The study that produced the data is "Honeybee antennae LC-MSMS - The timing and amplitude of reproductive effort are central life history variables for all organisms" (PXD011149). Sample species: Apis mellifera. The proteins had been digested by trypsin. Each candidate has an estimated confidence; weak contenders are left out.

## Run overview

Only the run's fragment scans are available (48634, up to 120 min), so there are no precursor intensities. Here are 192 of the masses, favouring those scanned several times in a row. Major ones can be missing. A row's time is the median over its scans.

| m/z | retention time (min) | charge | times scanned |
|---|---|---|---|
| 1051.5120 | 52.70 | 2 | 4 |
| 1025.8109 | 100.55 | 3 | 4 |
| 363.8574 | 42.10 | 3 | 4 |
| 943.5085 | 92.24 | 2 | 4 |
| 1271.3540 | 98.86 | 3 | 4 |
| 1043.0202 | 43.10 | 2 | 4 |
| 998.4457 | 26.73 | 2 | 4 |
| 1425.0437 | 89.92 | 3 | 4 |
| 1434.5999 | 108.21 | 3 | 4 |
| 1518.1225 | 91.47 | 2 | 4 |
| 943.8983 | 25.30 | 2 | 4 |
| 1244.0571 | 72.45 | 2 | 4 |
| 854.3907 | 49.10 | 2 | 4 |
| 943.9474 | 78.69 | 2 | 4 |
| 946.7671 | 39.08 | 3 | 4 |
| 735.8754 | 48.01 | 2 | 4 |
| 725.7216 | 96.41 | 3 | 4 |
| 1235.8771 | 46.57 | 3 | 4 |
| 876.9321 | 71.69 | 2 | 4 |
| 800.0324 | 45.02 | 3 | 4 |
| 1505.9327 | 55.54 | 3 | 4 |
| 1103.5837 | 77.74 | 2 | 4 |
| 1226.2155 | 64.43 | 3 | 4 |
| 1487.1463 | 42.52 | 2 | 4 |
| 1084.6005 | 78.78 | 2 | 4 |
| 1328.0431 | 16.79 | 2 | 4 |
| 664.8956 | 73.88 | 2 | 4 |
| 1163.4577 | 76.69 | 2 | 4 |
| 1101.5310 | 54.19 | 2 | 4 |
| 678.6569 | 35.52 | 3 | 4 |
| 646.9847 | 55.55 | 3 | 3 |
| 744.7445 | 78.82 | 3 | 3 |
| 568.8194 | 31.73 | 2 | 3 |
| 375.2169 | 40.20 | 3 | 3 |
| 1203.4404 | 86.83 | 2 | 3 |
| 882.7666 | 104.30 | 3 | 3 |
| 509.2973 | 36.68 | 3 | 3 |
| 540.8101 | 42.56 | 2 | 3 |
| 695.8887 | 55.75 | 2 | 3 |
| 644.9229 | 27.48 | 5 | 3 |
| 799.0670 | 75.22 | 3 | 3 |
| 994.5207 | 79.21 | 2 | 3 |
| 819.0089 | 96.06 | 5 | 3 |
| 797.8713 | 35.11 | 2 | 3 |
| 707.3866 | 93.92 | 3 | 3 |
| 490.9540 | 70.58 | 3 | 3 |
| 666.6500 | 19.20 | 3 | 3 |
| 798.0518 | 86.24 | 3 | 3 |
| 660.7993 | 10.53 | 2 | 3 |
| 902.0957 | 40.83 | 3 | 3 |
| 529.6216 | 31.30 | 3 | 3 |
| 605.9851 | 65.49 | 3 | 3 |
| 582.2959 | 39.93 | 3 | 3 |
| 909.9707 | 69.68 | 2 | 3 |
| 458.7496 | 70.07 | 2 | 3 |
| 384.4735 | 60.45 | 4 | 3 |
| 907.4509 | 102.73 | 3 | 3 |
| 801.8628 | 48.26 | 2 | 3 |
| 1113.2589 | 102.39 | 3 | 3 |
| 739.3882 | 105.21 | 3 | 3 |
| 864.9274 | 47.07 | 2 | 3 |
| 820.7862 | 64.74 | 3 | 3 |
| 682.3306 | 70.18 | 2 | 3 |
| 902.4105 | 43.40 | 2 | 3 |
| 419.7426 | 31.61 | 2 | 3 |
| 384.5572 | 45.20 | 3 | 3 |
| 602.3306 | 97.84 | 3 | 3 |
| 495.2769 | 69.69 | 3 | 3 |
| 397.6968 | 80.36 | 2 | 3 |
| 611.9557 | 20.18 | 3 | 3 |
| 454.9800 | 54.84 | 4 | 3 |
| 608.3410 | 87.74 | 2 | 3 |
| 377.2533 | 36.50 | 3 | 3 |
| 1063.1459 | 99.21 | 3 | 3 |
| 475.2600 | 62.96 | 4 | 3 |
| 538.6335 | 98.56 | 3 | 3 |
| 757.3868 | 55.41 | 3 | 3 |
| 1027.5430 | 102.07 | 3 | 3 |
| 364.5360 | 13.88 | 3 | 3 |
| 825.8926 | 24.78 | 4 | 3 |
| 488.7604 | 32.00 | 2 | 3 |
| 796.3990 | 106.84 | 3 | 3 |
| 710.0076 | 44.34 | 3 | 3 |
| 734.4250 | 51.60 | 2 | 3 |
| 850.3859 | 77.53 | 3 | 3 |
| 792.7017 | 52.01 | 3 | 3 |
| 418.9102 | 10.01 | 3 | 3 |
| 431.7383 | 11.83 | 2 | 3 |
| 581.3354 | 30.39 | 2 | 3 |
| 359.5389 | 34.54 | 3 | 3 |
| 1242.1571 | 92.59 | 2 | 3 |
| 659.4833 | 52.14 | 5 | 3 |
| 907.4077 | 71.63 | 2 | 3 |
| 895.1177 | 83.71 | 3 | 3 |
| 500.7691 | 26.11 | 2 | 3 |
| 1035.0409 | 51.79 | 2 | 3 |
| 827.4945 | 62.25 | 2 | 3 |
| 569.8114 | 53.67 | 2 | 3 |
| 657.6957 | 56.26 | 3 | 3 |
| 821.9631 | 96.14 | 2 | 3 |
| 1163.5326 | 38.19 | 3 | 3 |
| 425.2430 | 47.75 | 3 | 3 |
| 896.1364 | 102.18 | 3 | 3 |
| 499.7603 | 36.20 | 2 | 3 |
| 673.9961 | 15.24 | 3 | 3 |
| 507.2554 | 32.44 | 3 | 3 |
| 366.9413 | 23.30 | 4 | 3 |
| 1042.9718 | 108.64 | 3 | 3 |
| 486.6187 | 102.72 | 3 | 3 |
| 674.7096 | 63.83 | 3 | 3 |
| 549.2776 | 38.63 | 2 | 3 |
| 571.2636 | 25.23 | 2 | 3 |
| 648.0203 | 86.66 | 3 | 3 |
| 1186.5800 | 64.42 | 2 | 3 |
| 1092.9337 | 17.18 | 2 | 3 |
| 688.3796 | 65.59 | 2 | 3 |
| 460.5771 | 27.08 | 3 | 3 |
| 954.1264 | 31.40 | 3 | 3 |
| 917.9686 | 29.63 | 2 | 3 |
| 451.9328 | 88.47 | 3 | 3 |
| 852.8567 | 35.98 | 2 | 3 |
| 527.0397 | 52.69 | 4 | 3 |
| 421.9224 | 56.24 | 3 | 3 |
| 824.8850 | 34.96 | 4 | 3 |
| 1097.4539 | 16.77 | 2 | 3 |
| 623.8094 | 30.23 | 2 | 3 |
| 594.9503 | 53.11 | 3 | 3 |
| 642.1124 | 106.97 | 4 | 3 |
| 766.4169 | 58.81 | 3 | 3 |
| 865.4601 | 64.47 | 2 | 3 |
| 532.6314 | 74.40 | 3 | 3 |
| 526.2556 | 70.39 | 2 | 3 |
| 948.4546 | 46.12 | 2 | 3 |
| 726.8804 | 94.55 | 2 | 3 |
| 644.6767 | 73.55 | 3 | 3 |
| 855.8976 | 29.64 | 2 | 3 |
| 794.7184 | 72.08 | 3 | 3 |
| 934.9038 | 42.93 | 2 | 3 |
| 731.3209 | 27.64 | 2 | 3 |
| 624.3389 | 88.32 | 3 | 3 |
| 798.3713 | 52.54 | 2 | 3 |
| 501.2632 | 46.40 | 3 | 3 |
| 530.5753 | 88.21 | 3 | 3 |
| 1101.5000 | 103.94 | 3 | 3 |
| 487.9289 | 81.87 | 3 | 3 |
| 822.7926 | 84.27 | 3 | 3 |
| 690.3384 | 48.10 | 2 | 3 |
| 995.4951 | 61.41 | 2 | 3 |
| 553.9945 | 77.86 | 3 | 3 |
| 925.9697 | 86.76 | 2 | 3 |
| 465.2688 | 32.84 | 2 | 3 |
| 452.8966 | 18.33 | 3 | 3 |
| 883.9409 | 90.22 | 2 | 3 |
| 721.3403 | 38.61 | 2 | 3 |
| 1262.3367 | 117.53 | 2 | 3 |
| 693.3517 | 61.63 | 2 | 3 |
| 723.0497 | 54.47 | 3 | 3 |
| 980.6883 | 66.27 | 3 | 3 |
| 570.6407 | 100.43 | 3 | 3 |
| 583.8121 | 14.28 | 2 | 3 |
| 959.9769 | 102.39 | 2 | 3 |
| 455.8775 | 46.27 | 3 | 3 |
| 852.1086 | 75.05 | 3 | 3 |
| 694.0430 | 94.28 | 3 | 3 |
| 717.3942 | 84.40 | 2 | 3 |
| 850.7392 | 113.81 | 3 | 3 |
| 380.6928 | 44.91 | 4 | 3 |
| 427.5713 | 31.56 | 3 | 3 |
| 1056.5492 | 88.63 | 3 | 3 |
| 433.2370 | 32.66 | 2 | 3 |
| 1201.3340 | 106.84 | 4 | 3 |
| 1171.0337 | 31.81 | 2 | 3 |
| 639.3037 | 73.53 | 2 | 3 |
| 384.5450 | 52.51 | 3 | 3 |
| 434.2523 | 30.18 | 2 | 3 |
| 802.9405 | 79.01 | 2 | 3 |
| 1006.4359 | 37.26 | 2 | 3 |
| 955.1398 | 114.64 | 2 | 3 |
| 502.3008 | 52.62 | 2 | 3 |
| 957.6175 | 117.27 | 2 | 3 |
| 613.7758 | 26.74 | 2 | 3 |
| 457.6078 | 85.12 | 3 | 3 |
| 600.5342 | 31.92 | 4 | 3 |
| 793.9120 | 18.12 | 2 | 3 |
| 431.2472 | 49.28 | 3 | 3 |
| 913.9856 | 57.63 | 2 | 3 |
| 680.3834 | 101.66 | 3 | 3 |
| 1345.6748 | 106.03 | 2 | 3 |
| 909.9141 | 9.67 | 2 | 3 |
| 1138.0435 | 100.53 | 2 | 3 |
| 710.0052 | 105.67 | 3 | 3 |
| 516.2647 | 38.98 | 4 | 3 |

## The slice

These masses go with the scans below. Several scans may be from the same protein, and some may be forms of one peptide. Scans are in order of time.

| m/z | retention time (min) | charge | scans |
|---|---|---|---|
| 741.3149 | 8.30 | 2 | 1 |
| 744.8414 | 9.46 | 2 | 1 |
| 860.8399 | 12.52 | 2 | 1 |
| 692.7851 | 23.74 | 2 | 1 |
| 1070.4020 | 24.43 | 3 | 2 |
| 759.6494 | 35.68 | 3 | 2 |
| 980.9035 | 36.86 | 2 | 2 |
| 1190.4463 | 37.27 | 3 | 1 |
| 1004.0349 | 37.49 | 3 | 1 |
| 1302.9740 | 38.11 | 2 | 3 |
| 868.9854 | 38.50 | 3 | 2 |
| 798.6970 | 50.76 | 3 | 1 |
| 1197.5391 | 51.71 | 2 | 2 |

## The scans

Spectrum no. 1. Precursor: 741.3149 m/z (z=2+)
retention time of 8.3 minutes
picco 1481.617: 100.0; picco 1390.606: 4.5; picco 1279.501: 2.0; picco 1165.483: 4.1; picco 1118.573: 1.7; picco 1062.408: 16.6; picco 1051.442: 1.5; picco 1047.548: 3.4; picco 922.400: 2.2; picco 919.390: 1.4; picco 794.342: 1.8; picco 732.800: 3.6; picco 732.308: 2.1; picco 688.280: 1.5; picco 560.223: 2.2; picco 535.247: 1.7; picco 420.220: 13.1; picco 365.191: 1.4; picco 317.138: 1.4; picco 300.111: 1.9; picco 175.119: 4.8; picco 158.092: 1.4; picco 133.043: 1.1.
Labelled peaks:
1481.62 → prec
1062.41 → b8
420.22 → y4
175.12 → y1
1165.48 → y10
732.80 → prec-NH3^2+
922.40 → y8
560.22 → b4
732.31 → prec-H2O^2+
300.11 → b2-NH3
794.34 → y7
535.25 → y5
1051.44 → y9
688.28 → b5
158.09 → y1-NH3
317.14 → b2
133.04 → a1
Interpretation: C[Carbamidomethyl]RNEQC[Carbamidomethyl]VDSSAR, probability 99%
Protein: Basement membrane-specific heparan sulfate proteoglycan core protein isoform X5 (LOC409722, A0A7M7MME5)

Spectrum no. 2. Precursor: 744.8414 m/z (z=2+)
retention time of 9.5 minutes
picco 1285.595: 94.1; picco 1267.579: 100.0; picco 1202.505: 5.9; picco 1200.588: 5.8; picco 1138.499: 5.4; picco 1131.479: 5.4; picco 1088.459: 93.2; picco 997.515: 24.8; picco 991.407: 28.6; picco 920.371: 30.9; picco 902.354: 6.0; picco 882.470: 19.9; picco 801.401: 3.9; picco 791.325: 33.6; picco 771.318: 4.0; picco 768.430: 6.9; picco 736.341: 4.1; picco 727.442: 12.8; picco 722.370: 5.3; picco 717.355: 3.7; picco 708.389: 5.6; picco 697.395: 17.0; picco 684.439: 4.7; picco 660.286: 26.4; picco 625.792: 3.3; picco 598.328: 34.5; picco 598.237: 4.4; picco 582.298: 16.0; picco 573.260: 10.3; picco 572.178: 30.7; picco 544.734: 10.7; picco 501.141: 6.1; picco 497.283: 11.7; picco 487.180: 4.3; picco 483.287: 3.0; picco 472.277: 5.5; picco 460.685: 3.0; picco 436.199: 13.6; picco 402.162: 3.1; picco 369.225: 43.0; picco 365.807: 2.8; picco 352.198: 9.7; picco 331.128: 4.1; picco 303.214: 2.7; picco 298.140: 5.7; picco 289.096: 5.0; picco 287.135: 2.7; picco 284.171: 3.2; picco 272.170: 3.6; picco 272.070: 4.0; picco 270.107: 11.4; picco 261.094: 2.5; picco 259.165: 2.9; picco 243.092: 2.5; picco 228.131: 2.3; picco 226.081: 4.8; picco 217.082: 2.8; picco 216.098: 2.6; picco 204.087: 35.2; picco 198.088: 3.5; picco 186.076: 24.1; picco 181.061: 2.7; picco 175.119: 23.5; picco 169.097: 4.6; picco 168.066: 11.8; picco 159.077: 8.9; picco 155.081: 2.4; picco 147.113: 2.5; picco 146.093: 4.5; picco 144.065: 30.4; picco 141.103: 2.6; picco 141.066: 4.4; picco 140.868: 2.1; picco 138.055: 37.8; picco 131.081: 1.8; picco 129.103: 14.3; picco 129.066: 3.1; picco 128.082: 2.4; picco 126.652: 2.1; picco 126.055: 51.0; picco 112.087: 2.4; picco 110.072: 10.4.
Labelled peaks:
1285.60 → Y0
369.23 → y3
138.06 → ox HexNAc fragment
204.09 → ox HexNAc
598.33 → y5
572.18 → b5-NH3
144.07 → ox HexNAc fragment
997.52 → y9
186.08 → ox HexNAc-H2O
175.12 → y1
882.47 → y8
697.40 → y6
168.07 → ox HexNAc-2H2O
497.28 → y4
352.20 → y3-NH3
768.43 → y7
501.14 → b4-NH3
289.10 → b2
272.07 → b2-NH3
771.32 → b7-H2O
272.17 → y2
112.09 → R-NH3 immonium
Interpretation: QC[Carbamidomethyl]DNAVT[Glycan:O-HexNAc1]QPPR, probability 90%
Protein: a variant or close relative of Basement membrane-specific heparan sulfate proteoglycan core protein isoform X5 (LOC409722, A0A7M7MME5)

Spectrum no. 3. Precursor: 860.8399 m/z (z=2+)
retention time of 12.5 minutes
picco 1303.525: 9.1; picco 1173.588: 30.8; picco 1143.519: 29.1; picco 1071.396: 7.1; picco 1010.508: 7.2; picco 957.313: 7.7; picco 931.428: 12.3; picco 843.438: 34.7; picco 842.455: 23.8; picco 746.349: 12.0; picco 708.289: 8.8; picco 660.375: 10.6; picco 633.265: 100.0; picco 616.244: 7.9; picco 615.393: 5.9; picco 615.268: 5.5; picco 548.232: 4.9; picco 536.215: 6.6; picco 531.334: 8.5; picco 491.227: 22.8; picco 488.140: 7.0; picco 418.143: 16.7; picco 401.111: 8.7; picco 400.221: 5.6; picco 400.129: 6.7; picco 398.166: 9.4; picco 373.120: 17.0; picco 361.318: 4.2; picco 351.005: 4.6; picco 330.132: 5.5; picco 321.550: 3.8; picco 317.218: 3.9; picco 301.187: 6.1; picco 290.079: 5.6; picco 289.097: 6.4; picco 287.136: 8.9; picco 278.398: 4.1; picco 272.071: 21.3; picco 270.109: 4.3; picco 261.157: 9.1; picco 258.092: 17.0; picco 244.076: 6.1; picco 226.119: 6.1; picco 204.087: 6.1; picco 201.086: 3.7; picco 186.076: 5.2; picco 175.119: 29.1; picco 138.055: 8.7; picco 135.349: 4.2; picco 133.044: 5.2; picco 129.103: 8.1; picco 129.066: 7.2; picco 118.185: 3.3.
Labelled peaks:
633.27 → y5
1143.52 → y10
272.07 → b2-NH3
258.09 → internal C[Carbamidomethyl]P
373.12 → internal C[Carbamidomethyl]PD
418.14 → b3
931.43 → y8
746.35 → y6
398.17 → internal PDGQ
261.16 → y2
1303.53 → y11
708.29 → y12-NH3^2+
401.11 → b3-NH3
129.10 → y1-H2O
616.24 → y5-NH3
957.31 → b8-H2O
1071.40 → b9-NH3
400.13 → b3-H2O
536.22 → y4
289.10 → b2
290.08 → internal C[Carbamidomethyl]E
615.27 → y5-H2O
133.04 → C(cam) immonium
270.11 → internal PDG
Interpretation: QC[Carbamidomethyl]EC[Carbamidomethyl]PDGQLPC[Carbamidomethyl]DNK, probability 99%
Protein: a variant or close relative of Basement membrane-specific heparan sulfate proteoglycan core protein isoform X5 (LOC409722, A0A7M7MME5)

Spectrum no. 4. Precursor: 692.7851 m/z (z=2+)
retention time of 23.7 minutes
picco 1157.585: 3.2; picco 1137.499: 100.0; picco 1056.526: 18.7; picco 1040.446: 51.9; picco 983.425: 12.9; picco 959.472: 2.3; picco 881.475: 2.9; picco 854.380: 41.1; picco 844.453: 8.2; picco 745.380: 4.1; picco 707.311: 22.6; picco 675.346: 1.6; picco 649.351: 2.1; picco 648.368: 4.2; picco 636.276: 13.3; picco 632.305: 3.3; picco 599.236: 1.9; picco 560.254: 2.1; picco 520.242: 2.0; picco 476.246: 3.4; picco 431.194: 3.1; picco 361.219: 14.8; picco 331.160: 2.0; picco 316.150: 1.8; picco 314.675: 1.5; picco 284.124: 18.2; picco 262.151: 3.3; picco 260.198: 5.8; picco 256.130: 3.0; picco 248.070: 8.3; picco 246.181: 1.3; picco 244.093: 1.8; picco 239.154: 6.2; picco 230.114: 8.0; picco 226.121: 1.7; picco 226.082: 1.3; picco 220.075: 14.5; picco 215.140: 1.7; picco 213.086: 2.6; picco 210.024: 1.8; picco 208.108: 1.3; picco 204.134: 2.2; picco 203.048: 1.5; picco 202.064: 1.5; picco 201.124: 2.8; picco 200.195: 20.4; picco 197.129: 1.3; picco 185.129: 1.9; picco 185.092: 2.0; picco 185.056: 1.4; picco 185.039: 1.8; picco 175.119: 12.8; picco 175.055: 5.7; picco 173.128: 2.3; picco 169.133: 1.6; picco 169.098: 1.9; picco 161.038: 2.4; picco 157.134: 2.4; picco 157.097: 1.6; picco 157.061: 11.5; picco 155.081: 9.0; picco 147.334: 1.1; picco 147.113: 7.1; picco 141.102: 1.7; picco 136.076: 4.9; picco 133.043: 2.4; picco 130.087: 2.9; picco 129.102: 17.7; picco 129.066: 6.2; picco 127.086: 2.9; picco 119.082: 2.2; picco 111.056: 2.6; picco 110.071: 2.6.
Labelled peaks:
1137.50 → y10
1040.45 → y9
854.38 → y7
707.31 → y6
284.12 → internal PGE
361.22 → y3
220.08 → a2
636.28 → y5
983.43 → y8
175.12 → y1
155.08 → internal PG
248.07 → b2
476.25 → y4
262.15 → y2
431.19 → internal PGEF
127.09 → internal PG-CO
133.04 → a1
185.09 → internal SP
157.10 → internal SP-CO
Interpretation: C[Carbamidomethyl]SPGEFAC[Carbamidomethyl]DVSR, probability 99%
Protein: Basement membrane-specific heparan sulfate proteoglycan core protein isoform X5 (LOC409722, A0A7M7MME5)

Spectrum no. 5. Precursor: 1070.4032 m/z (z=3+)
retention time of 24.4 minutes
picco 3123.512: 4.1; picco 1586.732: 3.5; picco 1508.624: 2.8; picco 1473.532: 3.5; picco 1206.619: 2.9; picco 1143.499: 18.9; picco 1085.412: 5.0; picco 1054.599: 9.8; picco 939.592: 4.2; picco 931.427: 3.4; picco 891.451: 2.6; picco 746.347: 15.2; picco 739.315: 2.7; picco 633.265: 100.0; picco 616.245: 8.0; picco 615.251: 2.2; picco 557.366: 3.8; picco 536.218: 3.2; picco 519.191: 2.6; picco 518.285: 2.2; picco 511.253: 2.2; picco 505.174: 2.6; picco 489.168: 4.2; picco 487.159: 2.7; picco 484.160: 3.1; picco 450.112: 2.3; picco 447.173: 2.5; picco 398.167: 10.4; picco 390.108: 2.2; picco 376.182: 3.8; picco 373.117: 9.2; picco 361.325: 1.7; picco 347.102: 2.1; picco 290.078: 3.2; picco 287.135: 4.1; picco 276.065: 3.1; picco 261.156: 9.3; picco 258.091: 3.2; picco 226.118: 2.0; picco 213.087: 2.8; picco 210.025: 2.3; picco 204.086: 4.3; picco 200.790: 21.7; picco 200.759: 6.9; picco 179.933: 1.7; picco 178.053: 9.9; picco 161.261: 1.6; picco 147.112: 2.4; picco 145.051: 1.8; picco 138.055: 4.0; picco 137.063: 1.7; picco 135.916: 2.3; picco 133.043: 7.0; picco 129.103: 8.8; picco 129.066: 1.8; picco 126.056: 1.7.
Labelled peaks:
633.27 → y5
1143.50 → y10
746.35 → y6
398.17 → internal PDGQ
261.16 → y2
373.12 → internal C[Carbamidomethyl]PD
129.10 → y1-H2O
616.25 → y5-NH3
133.04 → a1
1085.41 → b9
376.18 → y3
1473.53 → b13
931.43 → y8
290.08 → internal C[Carbamidomethyl]E
536.22 → y4
258.09 → internal C[Carbamidomethyl]P
484.16 → internal HC[Carbamidomethyl]AD
276.07 → b2
213.09 → internal PD
487.16 → internal PC[Carbamidomethyl]DN
739.32 → b6
519.19 → y4-NH3
147.11 → y1
450.11 → internal C[Carbamidomethyl]EC[Carbamidomethyl]
390.11 → b3
615.25 → y5-H2O
511.25 → internal PDGQL
347.10 → internal C[Carbamidomethyl]AD
Interpretation: C[Carbamidomethyl]DNVIHC[Carbamidomethyl]ADGSDESGC[Carbamidomethyl]EC[Carbamidomethyl]PDGQLPC[Carbamidomethyl]DNK, probability 99%
Protein: a variant or close relative of Basement membrane-specific heparan sulfate proteoglycan core protein isoform X5 (LOC409722, A0A7M7MME5)

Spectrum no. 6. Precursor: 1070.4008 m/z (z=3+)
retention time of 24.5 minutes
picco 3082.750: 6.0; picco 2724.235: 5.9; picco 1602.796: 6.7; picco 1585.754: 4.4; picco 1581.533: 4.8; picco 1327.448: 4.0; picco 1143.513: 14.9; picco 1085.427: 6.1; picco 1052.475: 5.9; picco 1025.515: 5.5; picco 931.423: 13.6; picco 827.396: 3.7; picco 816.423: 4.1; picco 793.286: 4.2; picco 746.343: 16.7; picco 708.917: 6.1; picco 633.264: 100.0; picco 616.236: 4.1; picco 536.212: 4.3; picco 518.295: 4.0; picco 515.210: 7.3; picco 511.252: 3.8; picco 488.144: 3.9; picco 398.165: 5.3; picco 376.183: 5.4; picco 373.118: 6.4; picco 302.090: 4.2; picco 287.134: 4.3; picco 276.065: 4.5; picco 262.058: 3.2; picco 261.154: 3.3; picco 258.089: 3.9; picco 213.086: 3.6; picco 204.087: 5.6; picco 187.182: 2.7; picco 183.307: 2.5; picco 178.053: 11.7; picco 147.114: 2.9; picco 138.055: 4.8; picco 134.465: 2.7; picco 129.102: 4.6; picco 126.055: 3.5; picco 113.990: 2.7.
The same precursor as scan 5 and at about the same time. The peaks in common include scan 5's y1, y2, y3, y4, y5, y6, y8 and y10.
Labelled peaks:
633.26 → y5
746.34 → y6
1143.51 → y10
931.42 → y8
515.21 → y9-NH3^2+
373.12 → internal C[Carbamidomethyl]PD
1085.43 → b9
376.18 → y3
398.17 → internal PDGQ
129.10 → y1-H2O
276.07 → b2
536.21 → y4
616.24 → y5-NH3
1327.45 → b12-NH3
258.09 → internal C[Carbamidomethyl]P
511.25 → internal PDGQL
213.09 → internal PD
261.15 → y2
147.11 → y1
Interpretation: C[Carbamidomethyl]DNVIHC[Carbamidomethyl]ADGSDESGC[Carbamidomethyl]EC[Carbamidomethyl]PDGQLPC[Carbamidomethyl]DNK, probability 90%
Protein: a variant or close relative of Basement membrane-specific heparan sulfate proteoglycan core protein isoform X5 (LOC409722, A0A7M7MME5)

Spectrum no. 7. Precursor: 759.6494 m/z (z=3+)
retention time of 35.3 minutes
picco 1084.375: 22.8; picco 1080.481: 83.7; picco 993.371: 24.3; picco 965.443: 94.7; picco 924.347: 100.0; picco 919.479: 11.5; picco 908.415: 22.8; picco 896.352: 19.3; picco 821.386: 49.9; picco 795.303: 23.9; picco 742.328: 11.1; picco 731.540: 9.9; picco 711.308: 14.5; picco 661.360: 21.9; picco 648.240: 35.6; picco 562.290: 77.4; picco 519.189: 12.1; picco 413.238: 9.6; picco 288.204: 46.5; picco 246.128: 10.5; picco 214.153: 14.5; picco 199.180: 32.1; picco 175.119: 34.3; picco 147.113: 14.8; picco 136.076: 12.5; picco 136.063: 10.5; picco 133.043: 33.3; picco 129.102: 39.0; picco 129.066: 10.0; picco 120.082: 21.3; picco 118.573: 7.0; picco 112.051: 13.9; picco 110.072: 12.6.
Labelled peaks:
924.35 → b7
965.44 → y9
1080.48 → y10
562.29 → y5
821.39 → y7
648.24 → b5
175.12 → y1
133.04 → a1
795.30 → b6
908.42 → y8
1084.38 → b8
661.36 → y6
120.08 → F immonium
896.35 → a7
519.19 → b4
Interpretation: C[Carbamidomethyl]RSDEFEC[Carbamidomethyl]LDGSC[Carbamidomethyl]VSQTAR, probability 99%
Protein: Basement membrane-specific heparan sulfate proteoglycan core protein isoform X5 (LOC409722, A0A7M7MME5)

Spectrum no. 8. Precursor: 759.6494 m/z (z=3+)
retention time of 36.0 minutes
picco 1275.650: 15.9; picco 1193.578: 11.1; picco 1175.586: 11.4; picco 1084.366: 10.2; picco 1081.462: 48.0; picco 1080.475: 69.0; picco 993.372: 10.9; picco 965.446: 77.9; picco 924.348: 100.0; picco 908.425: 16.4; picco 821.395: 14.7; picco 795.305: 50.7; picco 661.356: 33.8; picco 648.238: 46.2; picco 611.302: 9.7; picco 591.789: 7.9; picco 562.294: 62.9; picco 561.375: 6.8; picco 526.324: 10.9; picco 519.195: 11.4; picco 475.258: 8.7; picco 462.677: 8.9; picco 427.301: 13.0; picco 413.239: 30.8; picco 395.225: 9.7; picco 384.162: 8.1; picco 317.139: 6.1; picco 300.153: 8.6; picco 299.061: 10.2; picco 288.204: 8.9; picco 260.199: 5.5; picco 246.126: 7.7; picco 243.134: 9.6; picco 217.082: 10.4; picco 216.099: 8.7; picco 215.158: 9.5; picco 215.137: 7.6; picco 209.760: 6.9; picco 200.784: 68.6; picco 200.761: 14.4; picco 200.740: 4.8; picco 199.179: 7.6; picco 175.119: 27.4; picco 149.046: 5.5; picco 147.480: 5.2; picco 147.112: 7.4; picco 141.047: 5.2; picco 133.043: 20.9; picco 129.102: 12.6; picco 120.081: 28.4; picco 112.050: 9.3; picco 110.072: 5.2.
The same precursor as scan 7. Shared peaks include scan 7's b8, y1, y5, y6, y7, y8, y9 and y10.
Labelled peaks:
924.35 → b7
965.45 → y9
1080.48 → y10
562.29 → y5
795.31 → b6
648.24 → b5
661.36 → y6
120.08 → F immonium
175.12 → y1
133.04 → a1
908.43 → y8
821.40 → y7
519.20 → b4
1193.58 → y11
1084.37 → b8
462.68 → b7^2+
475.26 → y4
216.10 → internal SQ
317.14 → b2
Interpretation: C[Carbamidomethyl]RSDEFEC[Carbamidomethyl]LDGSC[Carbamidomethyl]VSQTAR, probability 99%
Protein: Basement membrane-specific heparan sulfate proteoglycan core protein isoform X5 (LOC409722, A0A7M7MME5)

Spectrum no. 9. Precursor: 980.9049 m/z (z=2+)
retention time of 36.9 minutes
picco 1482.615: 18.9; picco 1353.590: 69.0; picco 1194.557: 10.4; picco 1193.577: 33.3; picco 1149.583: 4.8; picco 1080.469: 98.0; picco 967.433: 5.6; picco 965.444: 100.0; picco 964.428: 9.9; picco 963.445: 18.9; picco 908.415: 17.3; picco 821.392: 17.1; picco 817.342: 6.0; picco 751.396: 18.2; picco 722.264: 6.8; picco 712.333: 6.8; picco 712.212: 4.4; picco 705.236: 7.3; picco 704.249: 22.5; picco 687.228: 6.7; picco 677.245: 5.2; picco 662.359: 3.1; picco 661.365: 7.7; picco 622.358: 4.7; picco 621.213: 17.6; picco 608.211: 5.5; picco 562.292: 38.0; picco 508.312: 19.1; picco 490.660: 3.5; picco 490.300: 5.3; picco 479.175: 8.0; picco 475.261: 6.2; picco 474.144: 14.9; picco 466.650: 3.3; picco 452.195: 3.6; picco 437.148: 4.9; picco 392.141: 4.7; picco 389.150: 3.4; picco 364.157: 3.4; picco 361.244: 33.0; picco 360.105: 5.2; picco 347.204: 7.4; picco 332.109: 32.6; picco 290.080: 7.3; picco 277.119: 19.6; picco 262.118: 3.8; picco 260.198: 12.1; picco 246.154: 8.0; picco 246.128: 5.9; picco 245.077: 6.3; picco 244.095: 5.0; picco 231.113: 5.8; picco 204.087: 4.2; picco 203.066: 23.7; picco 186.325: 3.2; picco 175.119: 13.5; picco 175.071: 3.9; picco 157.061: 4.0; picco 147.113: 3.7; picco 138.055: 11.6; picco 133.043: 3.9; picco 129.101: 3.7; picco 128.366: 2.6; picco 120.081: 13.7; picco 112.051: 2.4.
Compared with scan 7, this peptide measures about 316.13 Da lighter. The peaks in common include that scan's y1, y5, y6, y7, y8, y9 and y10. Shifted by that mass: that scan's b5 to 332.11 (b3 here), b6 to 479.18 (b4 here), b7 to 608.21 (b5 here).
Labelled peaks:
965.44 → y9
1080.47 → y10
1353.59 → y12
562.29 → y5
1193.58 → y11
332.11 → b3
203.07 → b2
277.12 → internal EF
1482.62 → y13
908.42 → y8
821.39 → y7
120.08 → F immonium
175.12 → y1
246.15 → y2
479.18 → b4
661.37 → y6
347.20 → y3
290.08 → internal EC[Carbamidomethyl]
245.08 → internal DE
475.26 → y4
608.21 → b5
437.15 → internal FEC[Carbamidomethyl]
392.14 → internal DEF
133.04 → C(cam) immonium
175.07 → a2
389.15 → internal C[Carbamidomethyl]LD
Interpretation: SDEFEC[Carbamidomethyl]LDGSC[Carbamidomethyl]VSQTAR, probability 99%
Protein: Basement membrane-specific heparan sulfate proteoglycan core protein isoform X5 (LOC409722, A0A7M7MME5)

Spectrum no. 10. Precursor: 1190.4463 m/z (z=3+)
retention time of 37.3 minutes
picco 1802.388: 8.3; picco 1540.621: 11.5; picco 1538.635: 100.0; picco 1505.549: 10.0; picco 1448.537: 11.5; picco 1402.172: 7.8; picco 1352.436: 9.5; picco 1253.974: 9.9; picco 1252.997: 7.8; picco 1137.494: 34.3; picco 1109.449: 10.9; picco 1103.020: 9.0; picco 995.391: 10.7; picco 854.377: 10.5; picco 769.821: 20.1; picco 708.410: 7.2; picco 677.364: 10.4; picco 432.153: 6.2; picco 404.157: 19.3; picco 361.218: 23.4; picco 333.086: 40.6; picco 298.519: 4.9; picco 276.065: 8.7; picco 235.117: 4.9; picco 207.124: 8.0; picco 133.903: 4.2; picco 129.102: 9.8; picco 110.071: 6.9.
Compared with scan 4, the neutral mass is about 2184.76 Da heavier. Recurring here: scan 4's y3, y7 and y10.
Labelled peaks:
1538.64 → y14
333.09 → b3
1137.49 → y10
361.22 → y3
769.82 → y14^2+
404.16 → a4
1109.45 → y20^2+
995.39 → y18^2+
854.38 → y7
1505.55 → y27^2+
1352.44 → b12
276.07 → b2
207.12 → internal PH-CO
1253.00 → y23^2+
110.07 → H immonium
432.15 → b4
235.12 → internal PH
Interpretation: C[Carbamidomethyl]DGVKDC[Carbamidomethyl]DDGDDEVGC[Carbamidomethyl]PHPGC[Carbamidomethyl]SPGEFAC[Carbamidomethyl]DVSR, probability 90%
Protein: Basement membrane-specific heparan sulfate proteoglycan core protein isoform X5 (LOC409722, A0A7M7MME5)

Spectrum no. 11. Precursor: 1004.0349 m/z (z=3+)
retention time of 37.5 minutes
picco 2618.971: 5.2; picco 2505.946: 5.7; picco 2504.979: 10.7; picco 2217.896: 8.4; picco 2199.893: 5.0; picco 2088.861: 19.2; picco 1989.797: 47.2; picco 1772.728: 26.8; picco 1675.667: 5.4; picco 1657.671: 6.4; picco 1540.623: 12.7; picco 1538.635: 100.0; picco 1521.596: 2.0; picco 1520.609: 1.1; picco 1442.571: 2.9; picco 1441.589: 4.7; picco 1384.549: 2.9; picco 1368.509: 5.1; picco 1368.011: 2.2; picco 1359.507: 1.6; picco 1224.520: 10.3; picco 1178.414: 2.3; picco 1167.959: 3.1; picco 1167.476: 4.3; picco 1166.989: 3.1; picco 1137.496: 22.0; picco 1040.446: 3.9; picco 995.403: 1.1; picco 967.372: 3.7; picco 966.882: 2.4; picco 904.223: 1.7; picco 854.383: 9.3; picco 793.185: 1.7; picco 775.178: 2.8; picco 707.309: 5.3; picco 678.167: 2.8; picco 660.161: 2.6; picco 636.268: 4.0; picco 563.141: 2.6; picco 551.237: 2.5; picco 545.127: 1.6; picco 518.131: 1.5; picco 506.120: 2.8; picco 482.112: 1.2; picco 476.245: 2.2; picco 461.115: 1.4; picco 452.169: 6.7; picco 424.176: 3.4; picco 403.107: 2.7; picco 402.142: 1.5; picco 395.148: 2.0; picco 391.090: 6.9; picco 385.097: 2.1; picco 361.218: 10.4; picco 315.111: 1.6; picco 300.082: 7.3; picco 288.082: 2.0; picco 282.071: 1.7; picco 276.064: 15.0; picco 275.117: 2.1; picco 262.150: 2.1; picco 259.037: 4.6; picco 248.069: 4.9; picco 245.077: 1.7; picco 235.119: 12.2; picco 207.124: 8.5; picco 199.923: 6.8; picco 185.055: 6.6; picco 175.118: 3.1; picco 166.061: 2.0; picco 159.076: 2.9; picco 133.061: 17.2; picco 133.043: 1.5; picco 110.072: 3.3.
Against scan 10, the neutral mass is about 559.23 Da lighter. Shared peaks include that scan's y3, y7, y10, y14 and y18^2+. Shifted by that mass: scan 10's b12 to 793.19 (b7 here).
Labelled peaks:
1538.64 → y14
1989.80 → y18
1772.73 → y16
1137.50 → y10
2088.86 → y19
276.06 → b2
235.12 → internal PH
2504.98 → y23
361.22 → y3
1224.52 → y11
854.38 → y7
207.12 → internal PH-CO
2217.90 → y20
391.09 → b3
452.17 → internal GC[Carbamidomethyl]PH
1657.67 → y15-H2O
1675.67 → y15
707.31 → y6
1368.51 → y25^2+ M+1
2199.89 → y20-H2O
248.07 → a2
1441.59 → y13
636.27 → y5
1040.45 → y9
110.07 → H immonium
1166.99 → y21^2+
175.12 → y1
1384.55 → y12
678.17 → b6
506.12 → b4
775.18 → b7-H2O
403.11 → internal DDGD
660.16 → b6-H2O
563.14 → b5
966.88 → y17^2+
476.25 → y4
1368.01 → y25^2+
262.15 → y2
1521.60 → y14-NH3
288.08 → internal DDG
395.15 → internal C[Carbamidomethyl]PH
245.08 → internal DE
904.22 → b8-H2O
793.19 → b7
1359.51 → y25-NH3^2+
315.11 → internal GC[Carbamidomethyl]P
545.13 → b5-H2O
133.04 → C(cam) immonium
402.14 → internal PGC[Carbamidomethyl]S
995.40 → y18^2+
1520.61 → y14-H2O
Interpretation: DC[Carbamidomethyl]DDGDDEVGC[Carbamidomethyl]PHPGC[Carbamidomethyl]SPGEFAC[Carbamidomethyl]DVSR, probability 99%
Protein: Basement membrane-specific heparan sulfate proteoglycan core protein isoform X5 (LOC409722, A0A7M7MME5)

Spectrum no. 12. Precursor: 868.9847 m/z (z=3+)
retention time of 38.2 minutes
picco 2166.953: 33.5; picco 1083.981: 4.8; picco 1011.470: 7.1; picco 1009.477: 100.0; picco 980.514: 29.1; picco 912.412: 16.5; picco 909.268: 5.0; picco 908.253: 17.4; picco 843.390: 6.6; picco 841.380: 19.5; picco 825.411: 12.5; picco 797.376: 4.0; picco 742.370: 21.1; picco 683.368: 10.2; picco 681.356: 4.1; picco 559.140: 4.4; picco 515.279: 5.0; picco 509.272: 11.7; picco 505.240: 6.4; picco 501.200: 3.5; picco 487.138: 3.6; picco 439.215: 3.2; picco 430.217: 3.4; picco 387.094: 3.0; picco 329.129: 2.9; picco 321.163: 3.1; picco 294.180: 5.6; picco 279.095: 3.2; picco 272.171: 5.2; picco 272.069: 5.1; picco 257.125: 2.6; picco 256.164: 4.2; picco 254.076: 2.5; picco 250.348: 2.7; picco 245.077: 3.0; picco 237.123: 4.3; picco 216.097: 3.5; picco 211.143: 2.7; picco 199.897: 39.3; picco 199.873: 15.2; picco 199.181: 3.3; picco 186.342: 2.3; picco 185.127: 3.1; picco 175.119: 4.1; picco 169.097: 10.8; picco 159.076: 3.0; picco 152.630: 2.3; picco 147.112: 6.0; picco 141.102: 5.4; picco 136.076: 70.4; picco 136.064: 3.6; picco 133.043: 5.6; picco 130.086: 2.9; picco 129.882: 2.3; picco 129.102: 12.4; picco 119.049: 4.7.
Labelled peaks:
1009.48 → y9
136.08 → Y immonium
841.38 → y7
908.25 → b8
912.41 → y8
129.10 → y1-H2O
509.27 → y4
169.10 → internal PA
505.24 → y9^2+
147.11 → y1
133.04 → C(cam) immonium
294.18 → y2
141.10 → internal PA-CO
272.07 → b2-H2O
559.14 → b5-H2O
681.36 → y6
216.10 → internal SQ
279.10 → internal YD
245.08 → internal DE
387.09 → b3-H2O
159.08 → internal AS
329.13 → internal PAC[Carbamidomethyl]
130.09 → y1-NH3
Interpretation: EC[Carbamidomethyl]DDGSDEYDC[Carbamidomethyl]SYPAC[Carbamidomethyl]TASQFK, probability 90%
Protein: Basement membrane-specific heparan sulfate proteoglycan core protein isoform X5 (LOC409722, A0A7M7MME5)

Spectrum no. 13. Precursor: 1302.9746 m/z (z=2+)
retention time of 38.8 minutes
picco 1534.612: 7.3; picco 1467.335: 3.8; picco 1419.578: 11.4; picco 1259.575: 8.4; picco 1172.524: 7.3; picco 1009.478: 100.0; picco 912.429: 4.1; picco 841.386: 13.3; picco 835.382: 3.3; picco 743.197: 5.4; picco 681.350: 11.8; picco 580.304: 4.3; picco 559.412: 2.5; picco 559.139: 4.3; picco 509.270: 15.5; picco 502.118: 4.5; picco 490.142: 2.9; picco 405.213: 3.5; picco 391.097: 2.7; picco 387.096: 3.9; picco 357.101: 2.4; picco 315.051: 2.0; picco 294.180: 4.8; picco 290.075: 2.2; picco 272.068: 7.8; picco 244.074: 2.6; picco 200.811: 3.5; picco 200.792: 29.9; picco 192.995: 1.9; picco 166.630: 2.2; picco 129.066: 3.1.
The same neutral mass as scan 12, in a different charge state. Shared peaks include scan 12's y2, y4, y6, y7, y8 and y9.
Labelled peaks:
1009.48 → y9
509.27 → y4
841.39 → y7
681.35 → y6
1419.58 → y12
1259.58 → y11
272.07 → b2-H2O
1534.61 → y13
1172.52 → y10
294.18 → y2
502.12 → b4-H2O
559.14 → b5-H2O
580.30 → y5
912.43 → y8
387.10 → b3-H2O
405.21 → y3-NH3
290.08 → b2
Interpretation: EC[Carbamidomethyl]DDGSDEYDC[Carbamidomethyl]SYPAC[Carbamidomethyl]TASQFK, probability 99%
Protein: Basement membrane-specific heparan sulfate proteoglycan core protein isoform X5 (LOC409722, A0A7M7MME5)

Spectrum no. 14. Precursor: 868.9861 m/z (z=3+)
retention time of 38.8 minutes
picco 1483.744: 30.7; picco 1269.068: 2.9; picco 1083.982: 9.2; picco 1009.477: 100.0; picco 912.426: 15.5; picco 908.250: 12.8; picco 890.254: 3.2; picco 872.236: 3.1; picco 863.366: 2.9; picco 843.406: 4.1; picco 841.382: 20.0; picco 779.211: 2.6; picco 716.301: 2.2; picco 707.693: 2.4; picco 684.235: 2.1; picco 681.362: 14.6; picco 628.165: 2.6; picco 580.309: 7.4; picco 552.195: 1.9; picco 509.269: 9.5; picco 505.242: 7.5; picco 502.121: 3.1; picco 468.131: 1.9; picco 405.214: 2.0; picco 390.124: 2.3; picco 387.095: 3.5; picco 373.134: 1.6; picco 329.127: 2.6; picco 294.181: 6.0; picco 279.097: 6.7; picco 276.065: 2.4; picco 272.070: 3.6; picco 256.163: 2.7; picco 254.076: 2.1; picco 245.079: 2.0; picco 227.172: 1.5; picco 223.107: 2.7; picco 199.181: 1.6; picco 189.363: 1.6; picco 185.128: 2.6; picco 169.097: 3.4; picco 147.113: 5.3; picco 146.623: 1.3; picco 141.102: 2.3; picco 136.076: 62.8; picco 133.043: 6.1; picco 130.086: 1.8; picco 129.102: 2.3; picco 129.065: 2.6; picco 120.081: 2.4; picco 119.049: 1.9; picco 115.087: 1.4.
Same neutral mass as scan 13, in a different charge state and at about the same time. Shared peaks include that scan's y2, y4, y5, y6, y7, y8 and y9.
Labelled peaks:
1009.48 → y9
136.08 → Y immonium
841.38 → y7
912.43 → y8
681.36 → y6
908.25 → b8
509.27 → y4
505.24 → y9^2+
580.31 → y5
279.10 → internal YD
133.04 → C(cam) immonium
294.18 → y2
147.11 → y1
272.07 → b2-H2O
387.10 → b3-H2O
169.10 → internal PA
890.25 → b8-H2O
502.12 → b4-H2O
329.13 → internal PAC[Carbamidomethyl]
779.21 → b7
120.08 → F immonium
276.07 → internal C[Carbamidomethyl]D
129.10 → y1-H2O
141.10 → internal PA-CO
245.08 → internal DE
405.21 → y3-NH3
130.09 → y1-NH3
Interpretation: EC[Carbamidomethyl]DDGSDEYDC[Carbamidomethyl]SYPAC[Carbamidomethyl]TASQFK, probability 90%
Protein: Basement membrane-specific heparan sulfate proteoglycan core protein isoform X5 (LOC409722, A0A7M7MME5)

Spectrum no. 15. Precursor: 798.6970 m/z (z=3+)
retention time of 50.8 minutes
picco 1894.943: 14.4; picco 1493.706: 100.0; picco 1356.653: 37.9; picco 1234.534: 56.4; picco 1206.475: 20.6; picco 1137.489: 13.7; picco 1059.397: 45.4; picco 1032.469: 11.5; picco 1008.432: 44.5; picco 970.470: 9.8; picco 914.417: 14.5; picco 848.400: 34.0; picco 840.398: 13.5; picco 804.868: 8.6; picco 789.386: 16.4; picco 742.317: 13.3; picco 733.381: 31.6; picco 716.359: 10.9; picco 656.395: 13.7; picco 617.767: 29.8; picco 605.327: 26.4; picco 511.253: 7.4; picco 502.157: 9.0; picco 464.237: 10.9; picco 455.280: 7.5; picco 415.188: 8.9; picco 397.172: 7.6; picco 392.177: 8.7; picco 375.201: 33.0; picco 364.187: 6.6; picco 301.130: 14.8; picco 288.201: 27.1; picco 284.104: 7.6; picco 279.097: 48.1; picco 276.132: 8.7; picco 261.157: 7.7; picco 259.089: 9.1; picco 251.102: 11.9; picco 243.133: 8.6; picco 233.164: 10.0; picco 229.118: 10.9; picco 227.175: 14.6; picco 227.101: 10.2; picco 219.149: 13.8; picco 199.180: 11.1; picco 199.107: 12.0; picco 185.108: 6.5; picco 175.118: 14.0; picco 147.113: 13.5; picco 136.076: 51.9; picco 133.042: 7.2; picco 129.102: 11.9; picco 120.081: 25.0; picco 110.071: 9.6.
Labelled peaks:
1234.53 → y10
1008.43 → y8
848.40 → y7
375.20 → b3
733.38 → y6
617.77 → y10^2+
288.20 → y2
605.33 → y5
120.08 → F immonium
789.39 → b7
175.12 → y1
219.15 → a2
1137.49 → y9
716.36 → y6-NH3
502.16 → internal PEC[Carbamidomethyl]D
133.04 → C(cam) immonium
Interpretation: VFQVGEEIEEPEC[Carbamidomethyl]DQSTEIR, probability 99%
Protein: Basement membrane-specific heparan sulfate proteoglycan core protein isoform X5 (LOC409722, A0A7M7MME5)

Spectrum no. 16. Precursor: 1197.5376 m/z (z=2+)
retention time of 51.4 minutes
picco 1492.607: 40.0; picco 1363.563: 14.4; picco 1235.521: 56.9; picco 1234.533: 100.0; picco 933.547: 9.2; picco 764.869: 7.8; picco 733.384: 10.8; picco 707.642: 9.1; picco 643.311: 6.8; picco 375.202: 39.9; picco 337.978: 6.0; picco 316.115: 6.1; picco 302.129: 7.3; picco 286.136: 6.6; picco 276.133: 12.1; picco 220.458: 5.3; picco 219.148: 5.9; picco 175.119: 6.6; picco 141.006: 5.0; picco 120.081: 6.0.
Same neutral mass as scan 15, in a different charge state. Recurring here: scan 15's b3, y1, y6 and y10.
Labelled peaks:
1234.53 → y10
1492.61 → y12
375.20 → b3
1363.56 → y11
276.13 → internal FQ
733.38 → y6
643.31 → b6-NH3
175.12 → y1
316.12 → internal GEE
120.08 → F immonium
219.15 → a2
Interpretation: VFQVGEEIEEPEC[Carbamidomethyl]DQSTEIR, probability 90%
Protein: Basement membrane-specific heparan sulfate proteoglycan core protein isoform X5 (LOC409722, A0A7M7MME5)

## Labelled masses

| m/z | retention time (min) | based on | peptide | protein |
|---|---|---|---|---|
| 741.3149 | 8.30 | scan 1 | C[Carbamidomethyl]RNEQC[Carbamidomethyl]VDSSAR | Basement membrane-specific heparan sulfate proteoglycan core protein isoform X5 (A0A7M7MME5) |
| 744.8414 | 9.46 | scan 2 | QC[Carbamidomethyl]DNAVT[Glycan:O-HexNAc1]QPPR | a variant or close relative of Basement membrane-specific heparan sulfate proteoglycan core protein isoform X5 (A0A7M7MME5) |
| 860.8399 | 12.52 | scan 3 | QC[Carbamidomethyl]EC[Carbamidomethyl]PDGQLPC[Carbamidomethyl]DNK | a variant or close relative of Basement membrane-specific heparan sulfate proteoglycan core protein isoform X5 (A0A7M7MME5) |
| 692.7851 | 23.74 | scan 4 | C[Carbamidomethyl]SPGEFAC[Carbamidomethyl]DVSR | Basement membrane-specific heparan sulfate proteoglycan core protein isoform X5 (A0A7M7MME5) |
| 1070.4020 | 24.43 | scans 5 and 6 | C[Carbamidomethyl]DNVIHC[Carbamidomethyl]ADGSDESGC[Carbamidomethyl]EC[Carbamidomethyl]PDGQLPC[Carbamidomethyl]DNK | a variant or close relative of Basement membrane-specific heparan sulfate proteoglycan core protein isoform X5 (A0A7M7MME5) |
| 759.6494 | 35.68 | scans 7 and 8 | C[Carbamidomethyl]RSDEFEC[Carbamidomethyl]LDGSC[Carbamidomethyl]VSQTAR | Basement membrane-specific heparan sulfate proteoglycan core protein isoform X5 (A0A7M7MME5) |
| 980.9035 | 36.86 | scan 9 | SDEFEC[Carbamidomethyl]LDGSC[Carbamidomethyl]VSQTAR | Basement membrane-specific heparan sulfate proteoglycan core protein isoform X5 (A0A7M7MME5) |
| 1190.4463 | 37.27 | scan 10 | C[Carbamidomethyl]DGVKDC[Carbamidomethyl]DDGDDEVGC[Carbamidomethyl]PHPGC[Carbamidomethyl]SPGEFAC[Carbamidomethyl]DVSR | Basement membrane-specific heparan sulfate proteoglycan core protein isoform X5 (A0A7M7MME5) |
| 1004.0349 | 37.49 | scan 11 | DC[Carbamidomethyl]DDGDDEVGC[Carbamidomethyl]PHPGC[Carbamidomethyl]SPGEFAC[Carbamidomethyl]DVSR | Basement membrane-specific heparan sulfate proteoglycan core protein isoform X5 (A0A7M7MME5) |
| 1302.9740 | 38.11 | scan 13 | EC[Carbamidomethyl]DDGSDEYDC[Carbamidomethyl]SYPAC[Carbamidomethyl]TASQFK | Basement membrane-specific heparan sulfate proteoglycan core protein isoform X5 (A0A7M7MME5) |
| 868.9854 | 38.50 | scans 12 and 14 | EC[Carbamidomethyl]DDGSDEYDC[Carbamidomethyl]SYPAC[Carbamidomethyl]TASQFK | Basement membrane-specific heparan sulfate proteoglycan core protein isoform X5 (A0A7M7MME5) |
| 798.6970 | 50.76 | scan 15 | VFQVGEEIEEPEC[Carbamidomethyl]DQSTEIR | Basement membrane-specific heparan sulfate proteoglycan core protein isoform X5 (A0A7M7MME5) |
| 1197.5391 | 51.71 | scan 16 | VFQVGEEIEEPEC[Carbamidomethyl]DQSTEIR | Basement membrane-specific heparan sulfate proteoglycan core protein isoform X5 (A0A7M7MME5) |

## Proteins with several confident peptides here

- Scans 1, 2, 3, 4, 5, 6, 7, 8, 9, 10, 11, 12, 13, 14, 15 and 16: 11 peptides of Basement membrane-specific heparan sulfate proteoglycan core protein isoform X5 (LOC409722, A0A7M7MME5) or of its close relatives.